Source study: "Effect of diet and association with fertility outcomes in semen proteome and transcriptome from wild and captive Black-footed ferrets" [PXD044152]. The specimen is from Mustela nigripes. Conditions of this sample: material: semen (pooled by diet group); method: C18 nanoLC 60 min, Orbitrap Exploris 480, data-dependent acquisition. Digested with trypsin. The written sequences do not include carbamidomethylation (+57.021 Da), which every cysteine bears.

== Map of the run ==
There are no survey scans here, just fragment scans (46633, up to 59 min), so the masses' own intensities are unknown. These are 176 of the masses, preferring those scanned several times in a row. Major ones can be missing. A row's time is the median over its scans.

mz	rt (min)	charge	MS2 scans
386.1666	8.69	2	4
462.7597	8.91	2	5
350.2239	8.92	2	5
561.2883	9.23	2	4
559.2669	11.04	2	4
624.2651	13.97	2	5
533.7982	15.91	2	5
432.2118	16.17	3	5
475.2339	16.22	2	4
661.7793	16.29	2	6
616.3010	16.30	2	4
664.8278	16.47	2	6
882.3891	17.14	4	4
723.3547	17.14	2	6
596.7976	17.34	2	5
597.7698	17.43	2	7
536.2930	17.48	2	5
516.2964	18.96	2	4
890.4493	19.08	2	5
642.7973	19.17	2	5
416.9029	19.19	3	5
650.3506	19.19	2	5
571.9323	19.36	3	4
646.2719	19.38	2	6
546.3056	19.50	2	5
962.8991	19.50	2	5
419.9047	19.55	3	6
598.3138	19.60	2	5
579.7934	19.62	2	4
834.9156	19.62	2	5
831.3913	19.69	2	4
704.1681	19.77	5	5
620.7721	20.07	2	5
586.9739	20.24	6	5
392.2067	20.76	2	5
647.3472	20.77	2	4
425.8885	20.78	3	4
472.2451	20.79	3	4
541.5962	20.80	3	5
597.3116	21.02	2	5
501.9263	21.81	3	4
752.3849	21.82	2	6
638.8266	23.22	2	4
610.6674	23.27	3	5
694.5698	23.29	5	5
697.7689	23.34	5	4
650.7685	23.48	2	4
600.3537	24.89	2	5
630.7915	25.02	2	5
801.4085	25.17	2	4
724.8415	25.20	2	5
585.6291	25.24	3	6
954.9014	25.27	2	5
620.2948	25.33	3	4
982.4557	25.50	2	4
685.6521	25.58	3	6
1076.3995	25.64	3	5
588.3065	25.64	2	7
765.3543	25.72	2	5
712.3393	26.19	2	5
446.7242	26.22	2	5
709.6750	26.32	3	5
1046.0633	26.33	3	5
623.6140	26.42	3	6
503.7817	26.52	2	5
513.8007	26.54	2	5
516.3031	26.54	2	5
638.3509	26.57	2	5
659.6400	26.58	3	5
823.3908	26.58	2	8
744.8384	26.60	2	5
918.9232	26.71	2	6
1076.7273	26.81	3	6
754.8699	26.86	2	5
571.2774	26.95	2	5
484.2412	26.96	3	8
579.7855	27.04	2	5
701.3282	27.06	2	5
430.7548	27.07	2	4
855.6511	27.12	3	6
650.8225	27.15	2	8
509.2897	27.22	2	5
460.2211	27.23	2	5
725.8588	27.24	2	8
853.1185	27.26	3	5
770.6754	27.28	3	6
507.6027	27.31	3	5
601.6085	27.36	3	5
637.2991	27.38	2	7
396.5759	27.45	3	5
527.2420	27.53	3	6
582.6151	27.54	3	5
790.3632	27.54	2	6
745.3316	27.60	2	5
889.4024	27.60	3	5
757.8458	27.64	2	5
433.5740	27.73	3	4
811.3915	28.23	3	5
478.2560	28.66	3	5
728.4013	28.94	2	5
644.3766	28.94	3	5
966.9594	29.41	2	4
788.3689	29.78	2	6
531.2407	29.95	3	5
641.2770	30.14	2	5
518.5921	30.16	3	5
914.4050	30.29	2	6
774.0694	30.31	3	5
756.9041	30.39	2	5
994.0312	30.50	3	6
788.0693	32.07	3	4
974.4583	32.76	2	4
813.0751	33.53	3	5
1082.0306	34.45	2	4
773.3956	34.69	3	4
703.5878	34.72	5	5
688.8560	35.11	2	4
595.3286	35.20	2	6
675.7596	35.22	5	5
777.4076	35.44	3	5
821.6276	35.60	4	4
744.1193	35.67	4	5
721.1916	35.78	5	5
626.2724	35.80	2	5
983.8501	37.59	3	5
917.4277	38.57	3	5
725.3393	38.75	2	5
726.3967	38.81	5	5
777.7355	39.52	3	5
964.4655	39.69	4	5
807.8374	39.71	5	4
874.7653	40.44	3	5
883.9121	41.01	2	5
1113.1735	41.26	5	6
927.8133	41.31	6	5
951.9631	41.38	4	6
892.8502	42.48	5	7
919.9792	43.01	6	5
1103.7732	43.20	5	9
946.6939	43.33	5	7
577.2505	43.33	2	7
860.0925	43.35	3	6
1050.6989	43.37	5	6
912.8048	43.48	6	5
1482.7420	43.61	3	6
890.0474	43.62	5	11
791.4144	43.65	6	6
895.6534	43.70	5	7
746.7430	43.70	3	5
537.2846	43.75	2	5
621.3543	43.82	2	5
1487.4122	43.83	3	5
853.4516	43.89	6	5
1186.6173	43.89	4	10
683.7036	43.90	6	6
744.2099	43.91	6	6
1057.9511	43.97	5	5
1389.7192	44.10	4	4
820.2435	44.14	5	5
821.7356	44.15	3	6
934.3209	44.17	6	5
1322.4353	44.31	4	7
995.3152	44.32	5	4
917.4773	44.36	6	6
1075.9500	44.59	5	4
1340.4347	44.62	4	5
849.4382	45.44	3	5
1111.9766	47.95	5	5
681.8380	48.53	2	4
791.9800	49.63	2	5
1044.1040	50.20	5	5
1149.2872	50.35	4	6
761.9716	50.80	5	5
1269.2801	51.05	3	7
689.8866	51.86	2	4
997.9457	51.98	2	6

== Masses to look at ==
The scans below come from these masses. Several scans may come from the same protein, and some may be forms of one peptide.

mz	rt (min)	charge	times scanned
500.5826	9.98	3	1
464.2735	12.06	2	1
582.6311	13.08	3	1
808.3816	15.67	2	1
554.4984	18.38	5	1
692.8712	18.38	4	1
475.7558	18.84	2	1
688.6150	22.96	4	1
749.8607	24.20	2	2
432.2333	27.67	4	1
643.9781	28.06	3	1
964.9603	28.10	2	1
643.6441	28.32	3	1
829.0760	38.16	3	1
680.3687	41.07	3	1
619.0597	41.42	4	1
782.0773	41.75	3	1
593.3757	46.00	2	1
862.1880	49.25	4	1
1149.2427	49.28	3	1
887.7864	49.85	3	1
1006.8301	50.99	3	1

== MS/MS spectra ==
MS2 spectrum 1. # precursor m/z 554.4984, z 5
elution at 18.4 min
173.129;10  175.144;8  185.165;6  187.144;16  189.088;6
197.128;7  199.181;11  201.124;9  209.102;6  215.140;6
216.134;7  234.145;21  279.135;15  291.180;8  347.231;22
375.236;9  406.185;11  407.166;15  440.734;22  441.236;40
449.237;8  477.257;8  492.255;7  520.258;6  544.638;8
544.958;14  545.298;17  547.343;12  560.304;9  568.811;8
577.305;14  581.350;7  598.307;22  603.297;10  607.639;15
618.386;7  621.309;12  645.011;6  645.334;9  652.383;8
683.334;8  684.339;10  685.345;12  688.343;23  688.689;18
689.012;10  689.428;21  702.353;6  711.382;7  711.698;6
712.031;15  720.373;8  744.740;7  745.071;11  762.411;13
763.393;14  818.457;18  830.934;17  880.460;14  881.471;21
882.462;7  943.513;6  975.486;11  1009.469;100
Explained peaks: 347.231: y3, 234.145: y2, 689.428: y7, 818.457: y8, 830.934: b16-NH3++, 407.166: b4-NH3, 762.411: b15-NH3++, 547.343: y5, 621.309: b6-NH3, 406.185: b4-H2O, 745.071: y21+++ iso1, 720.373: b7-NH3, 216.134: y2-H2O, 618.386: y6, 744.740: y21+++, 520.258: b5-NH3, 645.011: y18+++, 215.140: y4-NH3++
Candidate: QGTHITVVAHSRPVGHCLEAATVLSK, probability 0.90
Source protein: Pyruvate dehydrogenase E1 component subunit beta (PDHB, M3YZN1, Mustela putorius)

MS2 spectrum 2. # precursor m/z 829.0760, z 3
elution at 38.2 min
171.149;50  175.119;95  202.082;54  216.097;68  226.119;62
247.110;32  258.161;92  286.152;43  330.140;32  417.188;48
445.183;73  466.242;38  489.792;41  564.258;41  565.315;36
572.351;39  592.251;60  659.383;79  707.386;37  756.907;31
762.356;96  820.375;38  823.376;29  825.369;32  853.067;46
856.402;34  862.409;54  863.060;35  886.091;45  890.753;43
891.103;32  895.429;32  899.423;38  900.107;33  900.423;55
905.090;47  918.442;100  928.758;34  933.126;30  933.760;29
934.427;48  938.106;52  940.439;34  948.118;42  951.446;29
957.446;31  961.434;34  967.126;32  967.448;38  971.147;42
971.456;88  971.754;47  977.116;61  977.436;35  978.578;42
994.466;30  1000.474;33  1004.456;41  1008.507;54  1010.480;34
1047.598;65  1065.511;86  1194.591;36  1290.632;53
Explained peaks: 918.442: y9, 762.356: y7, 175.119: y1, 1065.511: y10, 216.097: b2, 900.423: y9-H2O, 1008.507: b10, 1290.632: y12, 466.242: b4, 1194.591: b11, 565.315: b5, 951.446: y18-H2O++
Candidate: TNHLVTVEGGWPQFGVGAEVCAR at M+1, probability 0.90
Source protein: Pyruvate dehydrogenase E1 component subunit beta (PDHB, M3YZN1, Mustela putorius)

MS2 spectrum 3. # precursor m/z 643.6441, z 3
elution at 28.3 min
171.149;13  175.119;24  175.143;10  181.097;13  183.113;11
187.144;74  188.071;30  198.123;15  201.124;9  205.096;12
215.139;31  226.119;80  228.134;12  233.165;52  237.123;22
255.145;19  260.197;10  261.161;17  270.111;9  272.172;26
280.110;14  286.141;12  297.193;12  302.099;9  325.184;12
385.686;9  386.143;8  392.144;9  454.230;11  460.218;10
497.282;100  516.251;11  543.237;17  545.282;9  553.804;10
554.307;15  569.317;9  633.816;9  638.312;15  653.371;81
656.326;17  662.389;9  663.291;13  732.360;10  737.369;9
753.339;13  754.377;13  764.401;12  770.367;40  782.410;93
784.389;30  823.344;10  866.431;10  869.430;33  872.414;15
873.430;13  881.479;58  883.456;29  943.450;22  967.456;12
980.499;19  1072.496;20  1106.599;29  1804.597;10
Explained peaks: 497.282: y4, 782.410: y7, 653.371: y6, 226.119: int(PQ), 881.479: y8, 233.165: a2, 770.367: y14++, 1106.599: y10, 272.172: y2, 175.119: y1, 255.145: y2-NH3, 261.161: b2, 198.123: int(PQ-CO), 663.291: b6, 764.401: y7-H2O, 286.141: int(VEG), 325.184: int(PQV), 228.134: int(QV), 454.230: int(PQVE), 823.344: b7, 553.804: y10++, 633.816: y11++, 392.144: int(FED), 545.282: y10-NH3++
Candidate: LFEDSACPQVEGVPQPR, probability 0.99
Source protein: Histone H2A (LOC101686367, A0A8U0MTL4, Mustela putorius)

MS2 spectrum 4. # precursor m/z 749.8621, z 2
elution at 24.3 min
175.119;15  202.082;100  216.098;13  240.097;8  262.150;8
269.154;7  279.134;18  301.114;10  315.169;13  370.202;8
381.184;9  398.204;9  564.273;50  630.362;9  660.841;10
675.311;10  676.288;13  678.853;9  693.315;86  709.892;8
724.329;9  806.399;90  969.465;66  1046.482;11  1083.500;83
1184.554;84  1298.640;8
Explained peaks: 202.082: b2, 806.399: b7, 693.315: b6, 1184.554: y10, 1083.500: y9, 969.465: y8, 564.273: y5, 175.119: y1, 216.098: int(TN), 315.169: b3, 676.288: b6-NH3, 675.311: b6-H2O, 398.204: b4-H2O, 262.150: y2
Candidate: SNLTNYLESNTSR, probability 0.99
Source protein: Tektin (TEKT3, M3XW88, Mustela putorius)

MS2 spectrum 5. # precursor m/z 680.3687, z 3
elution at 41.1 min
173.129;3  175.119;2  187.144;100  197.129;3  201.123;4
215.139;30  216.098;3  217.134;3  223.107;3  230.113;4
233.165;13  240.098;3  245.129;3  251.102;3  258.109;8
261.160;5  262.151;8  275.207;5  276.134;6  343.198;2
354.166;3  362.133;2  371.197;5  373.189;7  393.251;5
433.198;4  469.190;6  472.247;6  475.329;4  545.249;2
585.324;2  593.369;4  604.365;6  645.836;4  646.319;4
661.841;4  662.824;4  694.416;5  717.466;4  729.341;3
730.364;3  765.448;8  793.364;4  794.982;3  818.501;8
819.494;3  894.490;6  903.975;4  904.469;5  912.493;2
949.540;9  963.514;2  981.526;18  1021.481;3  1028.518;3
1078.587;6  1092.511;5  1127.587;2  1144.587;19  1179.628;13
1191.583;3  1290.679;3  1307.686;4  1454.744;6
Explained peaks: 187.144: a2, 215.139: b2, 1179.628: y10, 949.540: y8, 258.109: int(QE), 818.501: y7, 1078.587: y9, 276.134: int(FQ), 472.247: b4, 1454.744: y12, 604.365: y5, 904.469: y15-NH3++, 275.207: y2, 1307.686: y11, 475.329: y4, 903.975: y15-H2O++, 201.123: int(SI), 645.836: y11-NH3++, 230.113: int(QT), 173.129: int(SI-CO), 197.129: b2-H2O, 1290.679: y11-NH3, 240.098: int(QE-H2O), 585.324: b5, 343.198: b3
Candidate: TLQEIFQTEMTIESIKK, probability 0.90
Source protein: Tektin (TEKT3, M3XW88, Mustela putorius)
Probably co-isolated: FLSQPFQVAEVFTGHM[Oxidation]GK [z=3] - 261.160: b2, 545.249: y5, 793.364: y7, 1021.481: y9, 1092.511: y10, 1191.583: y11

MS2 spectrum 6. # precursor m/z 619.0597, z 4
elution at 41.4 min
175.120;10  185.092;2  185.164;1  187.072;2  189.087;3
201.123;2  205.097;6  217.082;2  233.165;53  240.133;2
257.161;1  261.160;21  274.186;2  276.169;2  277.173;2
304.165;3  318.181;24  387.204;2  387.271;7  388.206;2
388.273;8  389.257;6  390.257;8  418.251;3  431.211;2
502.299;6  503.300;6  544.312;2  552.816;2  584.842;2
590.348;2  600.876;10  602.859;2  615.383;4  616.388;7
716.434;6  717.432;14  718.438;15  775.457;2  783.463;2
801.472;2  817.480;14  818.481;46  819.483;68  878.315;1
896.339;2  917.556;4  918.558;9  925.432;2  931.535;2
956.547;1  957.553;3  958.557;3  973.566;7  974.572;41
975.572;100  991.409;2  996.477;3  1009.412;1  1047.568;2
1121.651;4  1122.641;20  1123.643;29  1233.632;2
Explained peaks: 996.477: b9, 189.087: a2, 217.082: b2, 590.348: y5, 431.211: b4, 1233.632: y11, 1047.568: y9, 925.432: b8
Candidate: SEITHELDAMIGETNELTDVKK, probability 0.90
Source protein: Tektin (TEKT3, M3XW88, Mustela putorius)

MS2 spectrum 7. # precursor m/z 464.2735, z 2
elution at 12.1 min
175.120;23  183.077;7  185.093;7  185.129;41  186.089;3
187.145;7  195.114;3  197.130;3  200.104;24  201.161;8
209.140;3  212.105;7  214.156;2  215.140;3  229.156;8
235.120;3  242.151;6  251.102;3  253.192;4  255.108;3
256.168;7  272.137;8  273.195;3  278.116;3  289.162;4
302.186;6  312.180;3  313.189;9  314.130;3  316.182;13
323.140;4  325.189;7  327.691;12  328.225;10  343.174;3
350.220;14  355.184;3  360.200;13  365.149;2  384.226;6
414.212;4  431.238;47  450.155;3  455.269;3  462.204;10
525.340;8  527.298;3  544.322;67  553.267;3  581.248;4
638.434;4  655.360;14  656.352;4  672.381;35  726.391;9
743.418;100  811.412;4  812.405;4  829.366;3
Explained peaks: 743.418: y7, 544.322: y5, 431.238: y4, 185.129: b2, 672.381: y6, 200.104: int(AQ), 175.120: y1, 655.360: y6-NH3, 360.200: y3, 313.189: int(IAQ), 726.391: y7-NH3, 272.137: y2-NH3, 256.168: b3, 242.151: int(QL), 384.226: b4, 414.212: y4-NH3, 289.162: y2, 343.174: y3-NH3, 455.269: parent-H2O++, 527.298: y5-NH3, 186.089: int(AN), 214.156: int(QL-CO)
Candidate: AIAQLAANR, probability 0.99
Source protein: Tektin (TEKT3, M3XW88, Mustela putorius)

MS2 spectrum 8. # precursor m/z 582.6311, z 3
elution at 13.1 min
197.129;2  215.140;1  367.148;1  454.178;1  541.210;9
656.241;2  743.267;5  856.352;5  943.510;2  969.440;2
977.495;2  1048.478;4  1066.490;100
Explained peaks: 215.140: a2
Candidate: ELGLEKEDKDAIEEK, probability 0.60
Source protein: Lon protease homolog, mitochondrial (LONP1, M3Y453, Mustela putorius), if the peptide is right

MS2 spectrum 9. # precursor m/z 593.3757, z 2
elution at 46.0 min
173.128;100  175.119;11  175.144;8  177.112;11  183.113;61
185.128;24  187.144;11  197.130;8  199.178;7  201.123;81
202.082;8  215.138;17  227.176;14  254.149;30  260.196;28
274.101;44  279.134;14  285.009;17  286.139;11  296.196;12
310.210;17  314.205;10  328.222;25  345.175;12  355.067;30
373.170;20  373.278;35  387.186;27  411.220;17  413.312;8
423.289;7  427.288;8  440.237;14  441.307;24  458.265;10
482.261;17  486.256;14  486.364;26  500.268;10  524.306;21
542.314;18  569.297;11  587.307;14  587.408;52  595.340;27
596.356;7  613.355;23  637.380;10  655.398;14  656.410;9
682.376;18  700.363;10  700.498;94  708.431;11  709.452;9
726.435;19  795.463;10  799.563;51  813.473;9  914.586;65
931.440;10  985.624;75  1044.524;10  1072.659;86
Explained peaks: 173.128: a2, 700.498: y6, 1072.659: y10, 201.123: b2, 985.624: y9, 914.586: y8, 183.113: b2-H2O, 587.408: y5, 799.563: y7, 274.101: int(SAD), 373.278: y3, 254.149: b3-H2O, 260.196: y2, 387.186: b4, 486.364: y4, 328.222: int(LTL), 441.307: int(LTLL), 373.170: int(SADV), 682.376: b7-H2O, 310.210: int(LTL-H2O), 215.138: int(LT), 227.176: int(LL), 486.256: b5, 296.196: int(VLT-H2O), 187.144: int(LT-CO), 286.139: int(ADV), 314.205: int(VLT), 795.463: b8-H2O, 813.473: b8, 197.130: int(LT-H2O), 427.288: int(VLTL), 199.178: int(LL-CO)
Candidate: LSADVLTLLIK, probability 0.99
Source protein: Lon protease homolog, mitochondrial (LONP1, M3Y453, Mustela putorius)

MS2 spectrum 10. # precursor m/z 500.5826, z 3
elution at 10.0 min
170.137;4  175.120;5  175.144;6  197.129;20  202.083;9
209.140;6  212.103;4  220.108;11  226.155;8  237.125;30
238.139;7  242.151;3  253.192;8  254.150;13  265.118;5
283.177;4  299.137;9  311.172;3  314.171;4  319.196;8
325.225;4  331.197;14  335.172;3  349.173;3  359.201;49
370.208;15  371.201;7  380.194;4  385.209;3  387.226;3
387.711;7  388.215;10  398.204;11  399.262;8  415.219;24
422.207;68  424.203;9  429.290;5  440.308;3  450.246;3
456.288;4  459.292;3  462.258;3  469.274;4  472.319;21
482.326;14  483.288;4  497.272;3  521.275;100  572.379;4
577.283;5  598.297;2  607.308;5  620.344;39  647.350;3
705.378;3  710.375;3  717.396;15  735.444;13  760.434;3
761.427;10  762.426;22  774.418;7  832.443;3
Explained peaks: 577.283: y5, 607.308: y10++, 349.173: y3, 462.258: y4, 705.378: y6, 598.297: y10-H2O++
Candidate: ASQHELEKDLSDK, probability 0.90
Source protein: Tektin (TEKT3, M3XW88, Mustela putorius)

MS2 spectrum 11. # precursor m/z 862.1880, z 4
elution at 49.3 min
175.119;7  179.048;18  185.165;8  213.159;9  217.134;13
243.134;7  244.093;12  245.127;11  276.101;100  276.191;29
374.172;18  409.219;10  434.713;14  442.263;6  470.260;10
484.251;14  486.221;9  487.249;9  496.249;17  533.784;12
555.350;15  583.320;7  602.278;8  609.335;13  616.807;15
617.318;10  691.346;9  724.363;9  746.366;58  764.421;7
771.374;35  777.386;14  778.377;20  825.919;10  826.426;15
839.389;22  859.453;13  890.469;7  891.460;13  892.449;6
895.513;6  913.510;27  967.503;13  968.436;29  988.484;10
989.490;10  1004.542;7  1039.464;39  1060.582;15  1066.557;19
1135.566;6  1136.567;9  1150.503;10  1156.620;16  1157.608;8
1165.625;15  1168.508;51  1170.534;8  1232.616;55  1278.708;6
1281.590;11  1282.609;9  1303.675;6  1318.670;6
Explained peaks: 746.366: y7, 1232.616: y11, 771.374: b7, 1066.557: b10, 374.172: int(ELM), 826.426: b15++ iso1, 1165.625: b11, 616.807: y11++, 484.251: b9++, 434.713: b8++, 967.503: b9, 859.453: y8, 533.784: b10++, 825.919: b15++, 989.490: y9 iso1, 988.484: y9, 486.221: int(LENE), 583.320: b11++, 1135.566: y10, 1278.708: b12
Candidate: SAIRDNNPVVVLENELMYGVPFELPSEAQSK, probability 0.90
Source protein: Pyruvate dehydrogenase E1 component subunit beta (PDHB, M3YZN1, Mustela putorius)
Probably co-isolated: VLTQIGTSIQDFIEAEDDLSSFR [z=3] - 175.119: y1, 213.159: b2, 409.219: y3, 442.263: b4, 496.249: y4, 555.350: b5, 609.335: y5, 724.363: y6, 839.389: y7, 1039.464: y9, 1156.620: b11, 1168.508: y10, 1281.590: y11

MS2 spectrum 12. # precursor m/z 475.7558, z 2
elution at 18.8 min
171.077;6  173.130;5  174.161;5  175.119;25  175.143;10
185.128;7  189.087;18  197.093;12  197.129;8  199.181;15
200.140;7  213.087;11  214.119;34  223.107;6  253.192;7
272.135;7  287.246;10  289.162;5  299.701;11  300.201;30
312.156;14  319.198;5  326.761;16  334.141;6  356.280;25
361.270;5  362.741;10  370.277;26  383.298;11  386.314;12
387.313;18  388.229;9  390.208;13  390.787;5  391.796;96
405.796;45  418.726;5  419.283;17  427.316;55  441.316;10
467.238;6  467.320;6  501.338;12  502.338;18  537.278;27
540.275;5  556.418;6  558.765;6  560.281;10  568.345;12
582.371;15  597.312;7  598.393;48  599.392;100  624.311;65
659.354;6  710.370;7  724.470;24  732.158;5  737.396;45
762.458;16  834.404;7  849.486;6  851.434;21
Explained peaks: 624.311: y5, 737.396: y6, 214.119: b2, 537.278: y4, 175.119: y1, 851.434: y7, 390.208: y3, 197.093: b2-NH3, 272.135: y2-NH3, 834.404: y7-NH3, 467.238: parent-NH3++, 289.162: y2
Candidate: VNLSFTNR, probability 0.99
Source protein: Tektin (TEKT3, M3XW88, Mustela putorius)

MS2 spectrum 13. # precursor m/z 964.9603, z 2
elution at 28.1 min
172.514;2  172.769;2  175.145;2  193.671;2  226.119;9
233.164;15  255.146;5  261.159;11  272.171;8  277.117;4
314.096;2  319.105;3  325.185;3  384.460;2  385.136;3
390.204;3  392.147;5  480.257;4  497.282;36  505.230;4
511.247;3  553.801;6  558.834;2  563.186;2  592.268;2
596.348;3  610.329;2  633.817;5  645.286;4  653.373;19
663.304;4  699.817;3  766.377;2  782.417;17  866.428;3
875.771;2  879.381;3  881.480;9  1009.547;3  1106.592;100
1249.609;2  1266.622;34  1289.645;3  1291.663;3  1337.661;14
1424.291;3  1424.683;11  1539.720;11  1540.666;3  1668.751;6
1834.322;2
The same neutral mass as scan 3, at another charge and at about the same time. Recurring here: that scan's y2, y4, y6, y7, y8, y10, y10++ and y11++.
Explained peaks: 1106.592: y10, 497.282: y4, 1266.622: y11, 653.373: y6, 782.417: y7, 233.164: a2, 1337.661: y12, 1539.720: y14, 261.159: b2, 1424.683: y13, 881.480: y8, 226.119: int(PQ), 272.171: y2, 553.801: y10++, 1668.751: y15, 633.817: y11++, 255.146: y2-NH3, 392.147: int(FED), 277.117: int(FE), 480.257: y4-NH3, 663.304: b6, 505.230: b4, 645.286: b6-H2O, 1009.547: y9, 319.105: int(SAC), 390.204: b3, 325.185: int(PQV), 596.348: y5, 511.247: int(PQVEG), 1249.609: y11-NH3, 592.268: b5
Candidate: LFEDSACPQVEGVPQPR, probability 0.99
Source protein: Histone H2A (LOC101686367, A0A8U0MTL4, Mustela putorius)

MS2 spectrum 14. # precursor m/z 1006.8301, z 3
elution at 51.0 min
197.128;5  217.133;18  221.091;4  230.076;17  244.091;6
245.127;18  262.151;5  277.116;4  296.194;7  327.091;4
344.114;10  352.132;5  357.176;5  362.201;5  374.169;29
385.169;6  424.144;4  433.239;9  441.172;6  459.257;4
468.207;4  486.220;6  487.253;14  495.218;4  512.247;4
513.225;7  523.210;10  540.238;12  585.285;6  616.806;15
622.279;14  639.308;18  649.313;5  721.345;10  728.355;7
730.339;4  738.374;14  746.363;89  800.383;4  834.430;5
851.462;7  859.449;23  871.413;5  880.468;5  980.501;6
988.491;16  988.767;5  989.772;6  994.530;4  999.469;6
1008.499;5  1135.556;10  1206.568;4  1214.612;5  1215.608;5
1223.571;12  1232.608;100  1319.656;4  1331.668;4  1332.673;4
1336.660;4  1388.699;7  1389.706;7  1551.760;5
Compared with scan 11, the neutral mass is about 427.25 Da lighter. The peaks in common include that scan's y7, y8, y9, y10, y11 and y11++. Shifted by that mass: scan 11's b7 to 344.114 (b3 here), b9 to 540.238 (b5 here), b10 to 639.308 (b6 here), b11 to 738.374 (b7 here), b12 to 851.462 (b8 here).
Explained peaks: 1232.608: y11, 746.363: y7, 374.169: int(PFE), 859.449: y8, 217.133: int(PF-CO), 245.127: int(PF), 639.308: b6, 230.076: b2, 988.491: y9, 616.806: y11++, 487.253: int(PFEL), 622.279: b6-NH3, 738.374: b7, 540.238: b5, 1223.571: b11, 344.114: b3, 1135.556: y10, 721.345: b7-NH3, 523.210: b5-NH3, 433.239: y4, 728.355: y7-H2O, 851.462: b8, 1389.706: y13 iso1, 513.225: int(PSEAQ), 1388.699: y13, 296.194: int(PVV), 441.172: b4, 486.220: int(LENE), 244.091: int(EN), 385.169: int(PSEA), 980.501: b9, 352.132: int(MYG), 357.176: int(LEN), 1215.608: y11-H2O iso1, 197.128: int(PV), 649.313: y6, 1551.760: y14, 362.201: y3, 834.430: b8-NH3, 1214.612: y11-H2O, 1319.656: b12-NH3, 512.247: a5, 1336.660: b12, 1206.568: b11-NH3, 277.116: int(FE), 327.091: b3-NH3, 221.091: int(YG), 1332.673: y12 iso1, 1331.668: y12, 424.144: b4-NH3
Candidate: DNNPVVVLENELMYGVPFELPSEAQSK, probability 0.98
Source protein: Pyruvate dehydrogenase E1 component subunit beta (PDHB, M3YZN1, Mustela putorius)

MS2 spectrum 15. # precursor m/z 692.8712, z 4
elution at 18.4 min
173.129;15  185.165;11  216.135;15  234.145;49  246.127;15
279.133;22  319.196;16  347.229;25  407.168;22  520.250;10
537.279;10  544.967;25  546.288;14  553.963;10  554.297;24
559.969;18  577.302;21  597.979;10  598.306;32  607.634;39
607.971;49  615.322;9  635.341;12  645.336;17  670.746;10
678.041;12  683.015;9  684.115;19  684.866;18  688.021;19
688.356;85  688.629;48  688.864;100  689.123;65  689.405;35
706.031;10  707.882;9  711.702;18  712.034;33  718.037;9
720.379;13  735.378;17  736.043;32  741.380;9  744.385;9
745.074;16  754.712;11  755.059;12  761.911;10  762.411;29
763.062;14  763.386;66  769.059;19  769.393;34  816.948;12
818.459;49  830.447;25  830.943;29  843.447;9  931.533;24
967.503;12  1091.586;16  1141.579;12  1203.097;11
Same neutral mass as scan 1, at another charge and at about the same time. Shared peaks include that scan's y2, y3 and y8.
Explained peaks: 688.356: parent-H2O++++, 234.145: y2, 818.459: y8, 762.411: b15-NH3++, 830.943: b16-NH3++, 347.229: y3, 830.447: b16-H2O++, 931.533: y9, 407.168: b4-NH3, 559.969: b16+++, 1091.586: y10, 216.135: y2-H2O, 546.288: y10++, 720.379: b7-NH3, 635.341: b12-H2O++, 967.503: b18-NH3++, 678.041: y19+++, 1203.097: b23-NH3++, 520.250: b5-NH3, 537.279: b5, 761.911: b15-H2O++, 741.380: y14++
Candidate: QGTHITVVAHSRPVGHCLEAATVLSK, probability 0.90
Source protein: Pyruvate dehydrogenase E1 component subunit beta (PDHB, M3YZN1, Mustela putorius)

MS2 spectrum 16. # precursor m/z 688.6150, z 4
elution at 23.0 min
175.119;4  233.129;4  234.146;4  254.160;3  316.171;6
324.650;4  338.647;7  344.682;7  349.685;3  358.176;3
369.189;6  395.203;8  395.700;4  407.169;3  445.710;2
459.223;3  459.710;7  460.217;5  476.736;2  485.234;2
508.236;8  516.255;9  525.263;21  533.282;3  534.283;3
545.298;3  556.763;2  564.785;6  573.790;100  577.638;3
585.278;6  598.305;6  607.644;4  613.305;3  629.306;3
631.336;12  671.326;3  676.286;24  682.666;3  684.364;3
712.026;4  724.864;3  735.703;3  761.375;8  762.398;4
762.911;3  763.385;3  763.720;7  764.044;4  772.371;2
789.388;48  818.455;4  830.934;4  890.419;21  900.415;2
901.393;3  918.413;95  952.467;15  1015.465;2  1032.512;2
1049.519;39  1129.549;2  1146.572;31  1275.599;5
Explained peaks: 762.398: b15++, 818.455: y8, 830.934: b16++, 234.146: y2, 607.644: b17+++, 712.026: b20+++, 407.169: b4, 684.364: b13++, 735.703: b21+++
Candidate: [Gln->pyro-Glu]-QGTHITVVAHSRPVGHCLEAATVLSK, probability 0.90
Source protein: Pyruvate dehydrogenase E1 component subunit beta (PDHB, M3YZN1, Mustela putorius)

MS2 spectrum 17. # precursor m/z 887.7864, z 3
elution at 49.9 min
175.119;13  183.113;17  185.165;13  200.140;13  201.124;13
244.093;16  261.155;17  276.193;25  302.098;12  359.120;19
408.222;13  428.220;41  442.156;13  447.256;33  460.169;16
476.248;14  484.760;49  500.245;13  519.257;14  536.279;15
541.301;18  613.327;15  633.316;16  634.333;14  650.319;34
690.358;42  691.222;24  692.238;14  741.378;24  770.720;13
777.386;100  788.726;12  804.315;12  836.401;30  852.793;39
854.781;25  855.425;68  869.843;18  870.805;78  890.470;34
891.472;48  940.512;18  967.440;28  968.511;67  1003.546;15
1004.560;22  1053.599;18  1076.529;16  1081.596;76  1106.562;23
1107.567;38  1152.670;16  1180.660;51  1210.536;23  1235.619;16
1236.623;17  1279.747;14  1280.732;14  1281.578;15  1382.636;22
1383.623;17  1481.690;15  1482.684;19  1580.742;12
Explained peaks: 1081.596: b9, 855.425: b7, 968.511: b8, 1180.660: b10, 484.760: b8++, 428.220: b7++, 650.319: y5, 836.401: y6, 967.440: y7, 741.378: b6, 1210.536: y9, 1482.684: y12 iso1, 541.301: b9++, 940.512: a8, 1053.599: a9, 261.155: y2, 183.113: int(VT-H2O), 1152.670: a10, 244.093: int(NE), 1281.578: y10, 536.279: y4, 1481.690: y12, 613.327: b5, 1279.747: b11, 476.248: b8-NH3++, 519.257: y4-NH3, 500.245: b4, 201.124: int(VT), 408.222: y3, 1580.742: y13
Candidate: LRDDIQNLLVVTANEMWNQFNK, probability 0.99
Source protein: Tektin (TEKT3, M3XW88, Mustela putorius)

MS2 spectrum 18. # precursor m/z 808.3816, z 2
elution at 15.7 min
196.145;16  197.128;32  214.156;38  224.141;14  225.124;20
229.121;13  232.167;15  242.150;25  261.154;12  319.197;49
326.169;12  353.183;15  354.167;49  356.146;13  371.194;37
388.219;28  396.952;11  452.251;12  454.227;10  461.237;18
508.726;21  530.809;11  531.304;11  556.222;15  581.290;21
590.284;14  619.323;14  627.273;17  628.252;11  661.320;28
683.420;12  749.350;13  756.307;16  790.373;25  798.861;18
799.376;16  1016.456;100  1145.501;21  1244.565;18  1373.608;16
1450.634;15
Explained peaks: 1016.456: y9, 354.167: b3-NH3, 214.156: a2, 371.194: b3, 661.320: y6, 242.150: b2, 1145.501: y10, 508.726: y9++, 581.290: b5-H2O, 225.124: b2-NH3, 1244.565: y11, 461.237: y4, 799.376: parent-NH3++, 1373.608: y12, 353.183: b3-H2O, 1450.634: b13-H2O, 590.284: y5, 224.141: b2-H2O, 356.146: int(EPE), 229.121: int(EV), 261.154: y2, 326.169: int(VEP), 452.251: b4-H2O
Candidate: QLEVEPEEAEAENK at M+1, probability 0.99
Source protein: Lon protease homolog, mitochondrial (LONP1, M3Y453, Mustela putorius)

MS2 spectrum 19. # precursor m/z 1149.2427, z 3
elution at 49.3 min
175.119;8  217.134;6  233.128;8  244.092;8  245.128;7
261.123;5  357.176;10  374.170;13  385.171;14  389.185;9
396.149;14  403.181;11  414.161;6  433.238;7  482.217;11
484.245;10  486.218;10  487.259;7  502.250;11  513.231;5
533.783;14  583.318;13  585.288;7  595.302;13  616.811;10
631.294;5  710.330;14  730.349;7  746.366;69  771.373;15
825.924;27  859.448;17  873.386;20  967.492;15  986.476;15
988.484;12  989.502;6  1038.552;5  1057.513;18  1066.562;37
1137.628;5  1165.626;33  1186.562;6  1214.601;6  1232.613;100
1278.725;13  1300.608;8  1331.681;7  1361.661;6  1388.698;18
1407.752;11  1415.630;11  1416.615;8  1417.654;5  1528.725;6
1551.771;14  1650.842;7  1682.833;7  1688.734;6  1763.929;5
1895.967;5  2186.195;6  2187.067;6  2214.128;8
Same neutral mass as scan 11, at another charge and at about the same time. Shared peaks include that scan's b11++, b12, b15++, y7, y8, y9, y11 and y11++.
Explained peaks: 1232.613: y11, 746.366: y7, 1066.562: b10, 1165.626: b11, 825.924: b15++, 1388.698: y13, 859.448: y8, 771.373: b7, 967.492: b9, 385.171: int(PSEA), 533.783: b10++, 1551.771: y14, 1278.725: b12, 583.318: b11++, 374.170: int(PFE), 988.484: y9, 1407.752: b13, 484.245: b9++, 616.811: y11++, 357.176: int(LEN), 486.218: int(LENE), 2214.128: b20, 244.092: int(EN), 433.238: y4, 1650.842: b15, 1331.681: y12, 245.128: int(PF), 217.134: int(PF-CO), 1214.601: y11-H2O, 1763.929: b16, 1137.628: a11, 513.231: int(PSEAQ), 631.294: y6-H2O
Candidate: SAIRDNNPVVVLENELMYGVPFELPSEAQSK, probability 0.90
Source protein: Pyruvate dehydrogenase E1 component subunit beta (PDHB, M3YZN1, Mustela putorius)

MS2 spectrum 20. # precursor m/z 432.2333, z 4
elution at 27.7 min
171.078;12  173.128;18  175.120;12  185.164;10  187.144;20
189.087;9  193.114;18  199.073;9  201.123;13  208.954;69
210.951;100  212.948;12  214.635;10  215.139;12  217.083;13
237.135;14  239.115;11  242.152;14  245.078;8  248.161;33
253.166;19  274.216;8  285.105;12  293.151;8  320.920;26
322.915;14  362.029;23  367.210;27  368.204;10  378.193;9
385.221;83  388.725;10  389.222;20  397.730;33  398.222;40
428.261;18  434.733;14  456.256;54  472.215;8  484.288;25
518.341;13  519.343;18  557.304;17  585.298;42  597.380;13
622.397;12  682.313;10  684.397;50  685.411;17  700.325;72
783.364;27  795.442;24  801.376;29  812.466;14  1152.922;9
Explained peaks: 385.221: b3, 700.325: b6, 456.256: b4, 684.397: y6, 585.298: b5, 398.222: y7-NH3++, 248.161: y2, 397.730: y7-H2O++, 801.376: b7, 367.210: b3-H2O, 783.364: b7-H2O, 484.288: y4, 795.442: y7-NH3, 187.144: int(TL-CO), 253.166: b2-NH3, 173.128: int(SL-CO), 193.114: b3++, 428.261: a4, 557.304: a5, 237.135: int(VH), 812.466: y7, 242.152: int(LQ), 217.083: int(DT), 201.123: int(SL), 597.380: y5, 215.139: int(TL), 239.115: int(HT), 682.313: b6-H2O, 189.087: int(DT-CO), 199.073: int(DT-H2O), 472.215: int(RDAE), 293.151: b5++, 245.078: int(ED)
Candidate: LRDAEDTLQSLVHTK, probability 0.99
Source protein: Tektin (TEKT3, M3XW88, Mustela putorius)

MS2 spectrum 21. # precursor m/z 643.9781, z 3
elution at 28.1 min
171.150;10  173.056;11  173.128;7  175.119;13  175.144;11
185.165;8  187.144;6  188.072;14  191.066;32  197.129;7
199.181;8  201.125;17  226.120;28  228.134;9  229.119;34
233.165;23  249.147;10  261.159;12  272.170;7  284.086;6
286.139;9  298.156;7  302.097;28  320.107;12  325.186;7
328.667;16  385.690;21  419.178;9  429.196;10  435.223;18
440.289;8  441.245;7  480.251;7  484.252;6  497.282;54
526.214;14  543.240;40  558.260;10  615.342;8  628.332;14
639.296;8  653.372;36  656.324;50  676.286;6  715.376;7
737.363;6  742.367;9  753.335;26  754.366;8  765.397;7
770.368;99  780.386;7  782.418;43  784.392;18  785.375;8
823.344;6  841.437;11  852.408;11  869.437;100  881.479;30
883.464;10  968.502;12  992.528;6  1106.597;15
Explained peaks: 770.368: y14++, 497.282: y4, 782.418: y7, 653.372: y6, 881.479: y8, 233.165: a2, 1106.597: y10, 175.119: y1, 261.159: b2, 249.147: y4++, 286.139: int(VEG), 480.251: y4-NH3, 272.170: y2, 325.186: int(PQV), 765.397: y7-NH3, 441.245: y8++, 823.344: b7, 992.528: y9-NH3
Candidate: LFEDSACPQVEGVPQPR at M+1, probability 0.99
Source protein: Histone H2A (LOC101686367, A0A8U0MTL4, Mustela putorius)

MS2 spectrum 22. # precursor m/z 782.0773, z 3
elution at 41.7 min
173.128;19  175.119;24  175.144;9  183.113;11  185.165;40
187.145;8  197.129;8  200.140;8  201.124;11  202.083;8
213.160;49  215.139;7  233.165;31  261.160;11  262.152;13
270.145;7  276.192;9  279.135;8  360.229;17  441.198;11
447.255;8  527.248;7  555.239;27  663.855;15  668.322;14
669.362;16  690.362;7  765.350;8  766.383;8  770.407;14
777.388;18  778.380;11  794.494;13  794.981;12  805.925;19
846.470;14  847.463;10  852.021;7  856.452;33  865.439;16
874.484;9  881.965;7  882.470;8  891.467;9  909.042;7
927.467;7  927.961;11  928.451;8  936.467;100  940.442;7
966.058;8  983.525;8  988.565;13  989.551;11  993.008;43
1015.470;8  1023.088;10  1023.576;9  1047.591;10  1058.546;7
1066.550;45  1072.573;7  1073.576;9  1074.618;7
Explained peaks: 936.467: y16++, 213.160: b2, 1066.550: y18++, 993.008: y17++, 185.165: a2, 856.452: y15++, 233.165: int(LF-CO), 175.119: y1, 173.128: int(VT-CO), 805.925: y14++, 360.229: b3, 663.855: y11++, 770.407: y13++, 183.113: int(VT-H2O), 927.961: y16-NH3++, 261.160: int(LF), 201.124: int(VT), 882.470: y7, 187.145: int(TI-CO), 197.129: int(TI-H2O), 927.467: y16-H2O++, 215.139: int(TI)
Candidate: VLFICTANVTETIPEPLRDR, probability 0.90
Source protein: Lon protease homolog, mitochondrial (LONP1, M3Y453, Mustela putorius)

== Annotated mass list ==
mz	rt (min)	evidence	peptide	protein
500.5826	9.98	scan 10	ASQHELEKDLSDK	TEKT3
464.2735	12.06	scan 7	AIAQLAANR	TEKT3
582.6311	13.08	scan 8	ELGLEKEDKDAIEEK (uncertain)	LONP1, if the peptide is right
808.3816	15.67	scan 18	QLEVEPEEAEAENK at M+1	LONP1
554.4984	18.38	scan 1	QGTHITVVAHSRPVGHCLEAATVLSK	PDHB
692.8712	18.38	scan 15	QGTHITVVAHSRPVGHCLEAATVLSK	PDHB
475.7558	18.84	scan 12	VNLSFTNR	TEKT3
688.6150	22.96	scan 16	[Gln->pyro-Glu]-QGTHITVVAHSRPVGHCLEAATVLSK	PDHB
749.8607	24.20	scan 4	SNLTNYLESNTSR	TEKT3
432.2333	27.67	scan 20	LRDAEDTLQSLVHTK	TEKT3
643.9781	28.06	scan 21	LFEDSACPQVEGVPQPR at M+1	Histone H2A (A0A8U0MTL4)
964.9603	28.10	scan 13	LFEDSACPQVEGVPQPR	Histone H2A (A0A8U0MTL4)
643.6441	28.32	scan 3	LFEDSACPQVEGVPQPR	Histone H2A (A0A8U0MTL4)
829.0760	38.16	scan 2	TNHLVTVEGGWPQFGVGAEVCAR at M+1	PDHB
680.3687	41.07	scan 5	TLQEIFQTEMTIESIKK	TEKT3
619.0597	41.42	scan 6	SEITHELDAMIGETNELTDVKK	TEKT3
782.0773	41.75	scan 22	VLFICTANVTETIPEPLRDR	LONP1
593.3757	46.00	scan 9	LSADVLTLLIK	LONP1
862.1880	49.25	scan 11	SAIRDNNPVVVLENELMYGVPFELPSEAQSK	PDHB
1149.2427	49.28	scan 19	SAIRDNNPVVVLENELMYGVPFELPSEAQSK	PDHB
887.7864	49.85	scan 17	LRDDIQNLLVVTANEMWNQFNK	TEKT3
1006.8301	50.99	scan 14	DNNPVVVLENELMYGVPFELPSEAQSK	PDHB

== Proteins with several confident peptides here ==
- Scans 1, 2, 11, 14, 15, 16 and 19: 4 peptides of Pyruvate dehydrogenase E1 component subunit beta (PDHB, M3YZN1, Mustela putorius). These scans cover residues 189-219, 233-258 and 286-308 of its 359 residues.
- Scans 4, 5, 6, 7, 10, 12, 17 and 20: 8 peptides of Tektin (TEKT3, M3XW88, Mustela putorius). These scans cover residues 102-114, 158-179, 240-261, 321-350, 368-384 and 442-456 of its 494 residues.
- Scans 9, 18 and 22: 3 peptides of Lon protease homolog, mitochondrial (LONP1, M3Y453, Mustela putorius). These scans cover residues 220-233, 639-658 and 697-707 of its 965 residues. Scan 8 may belong here too.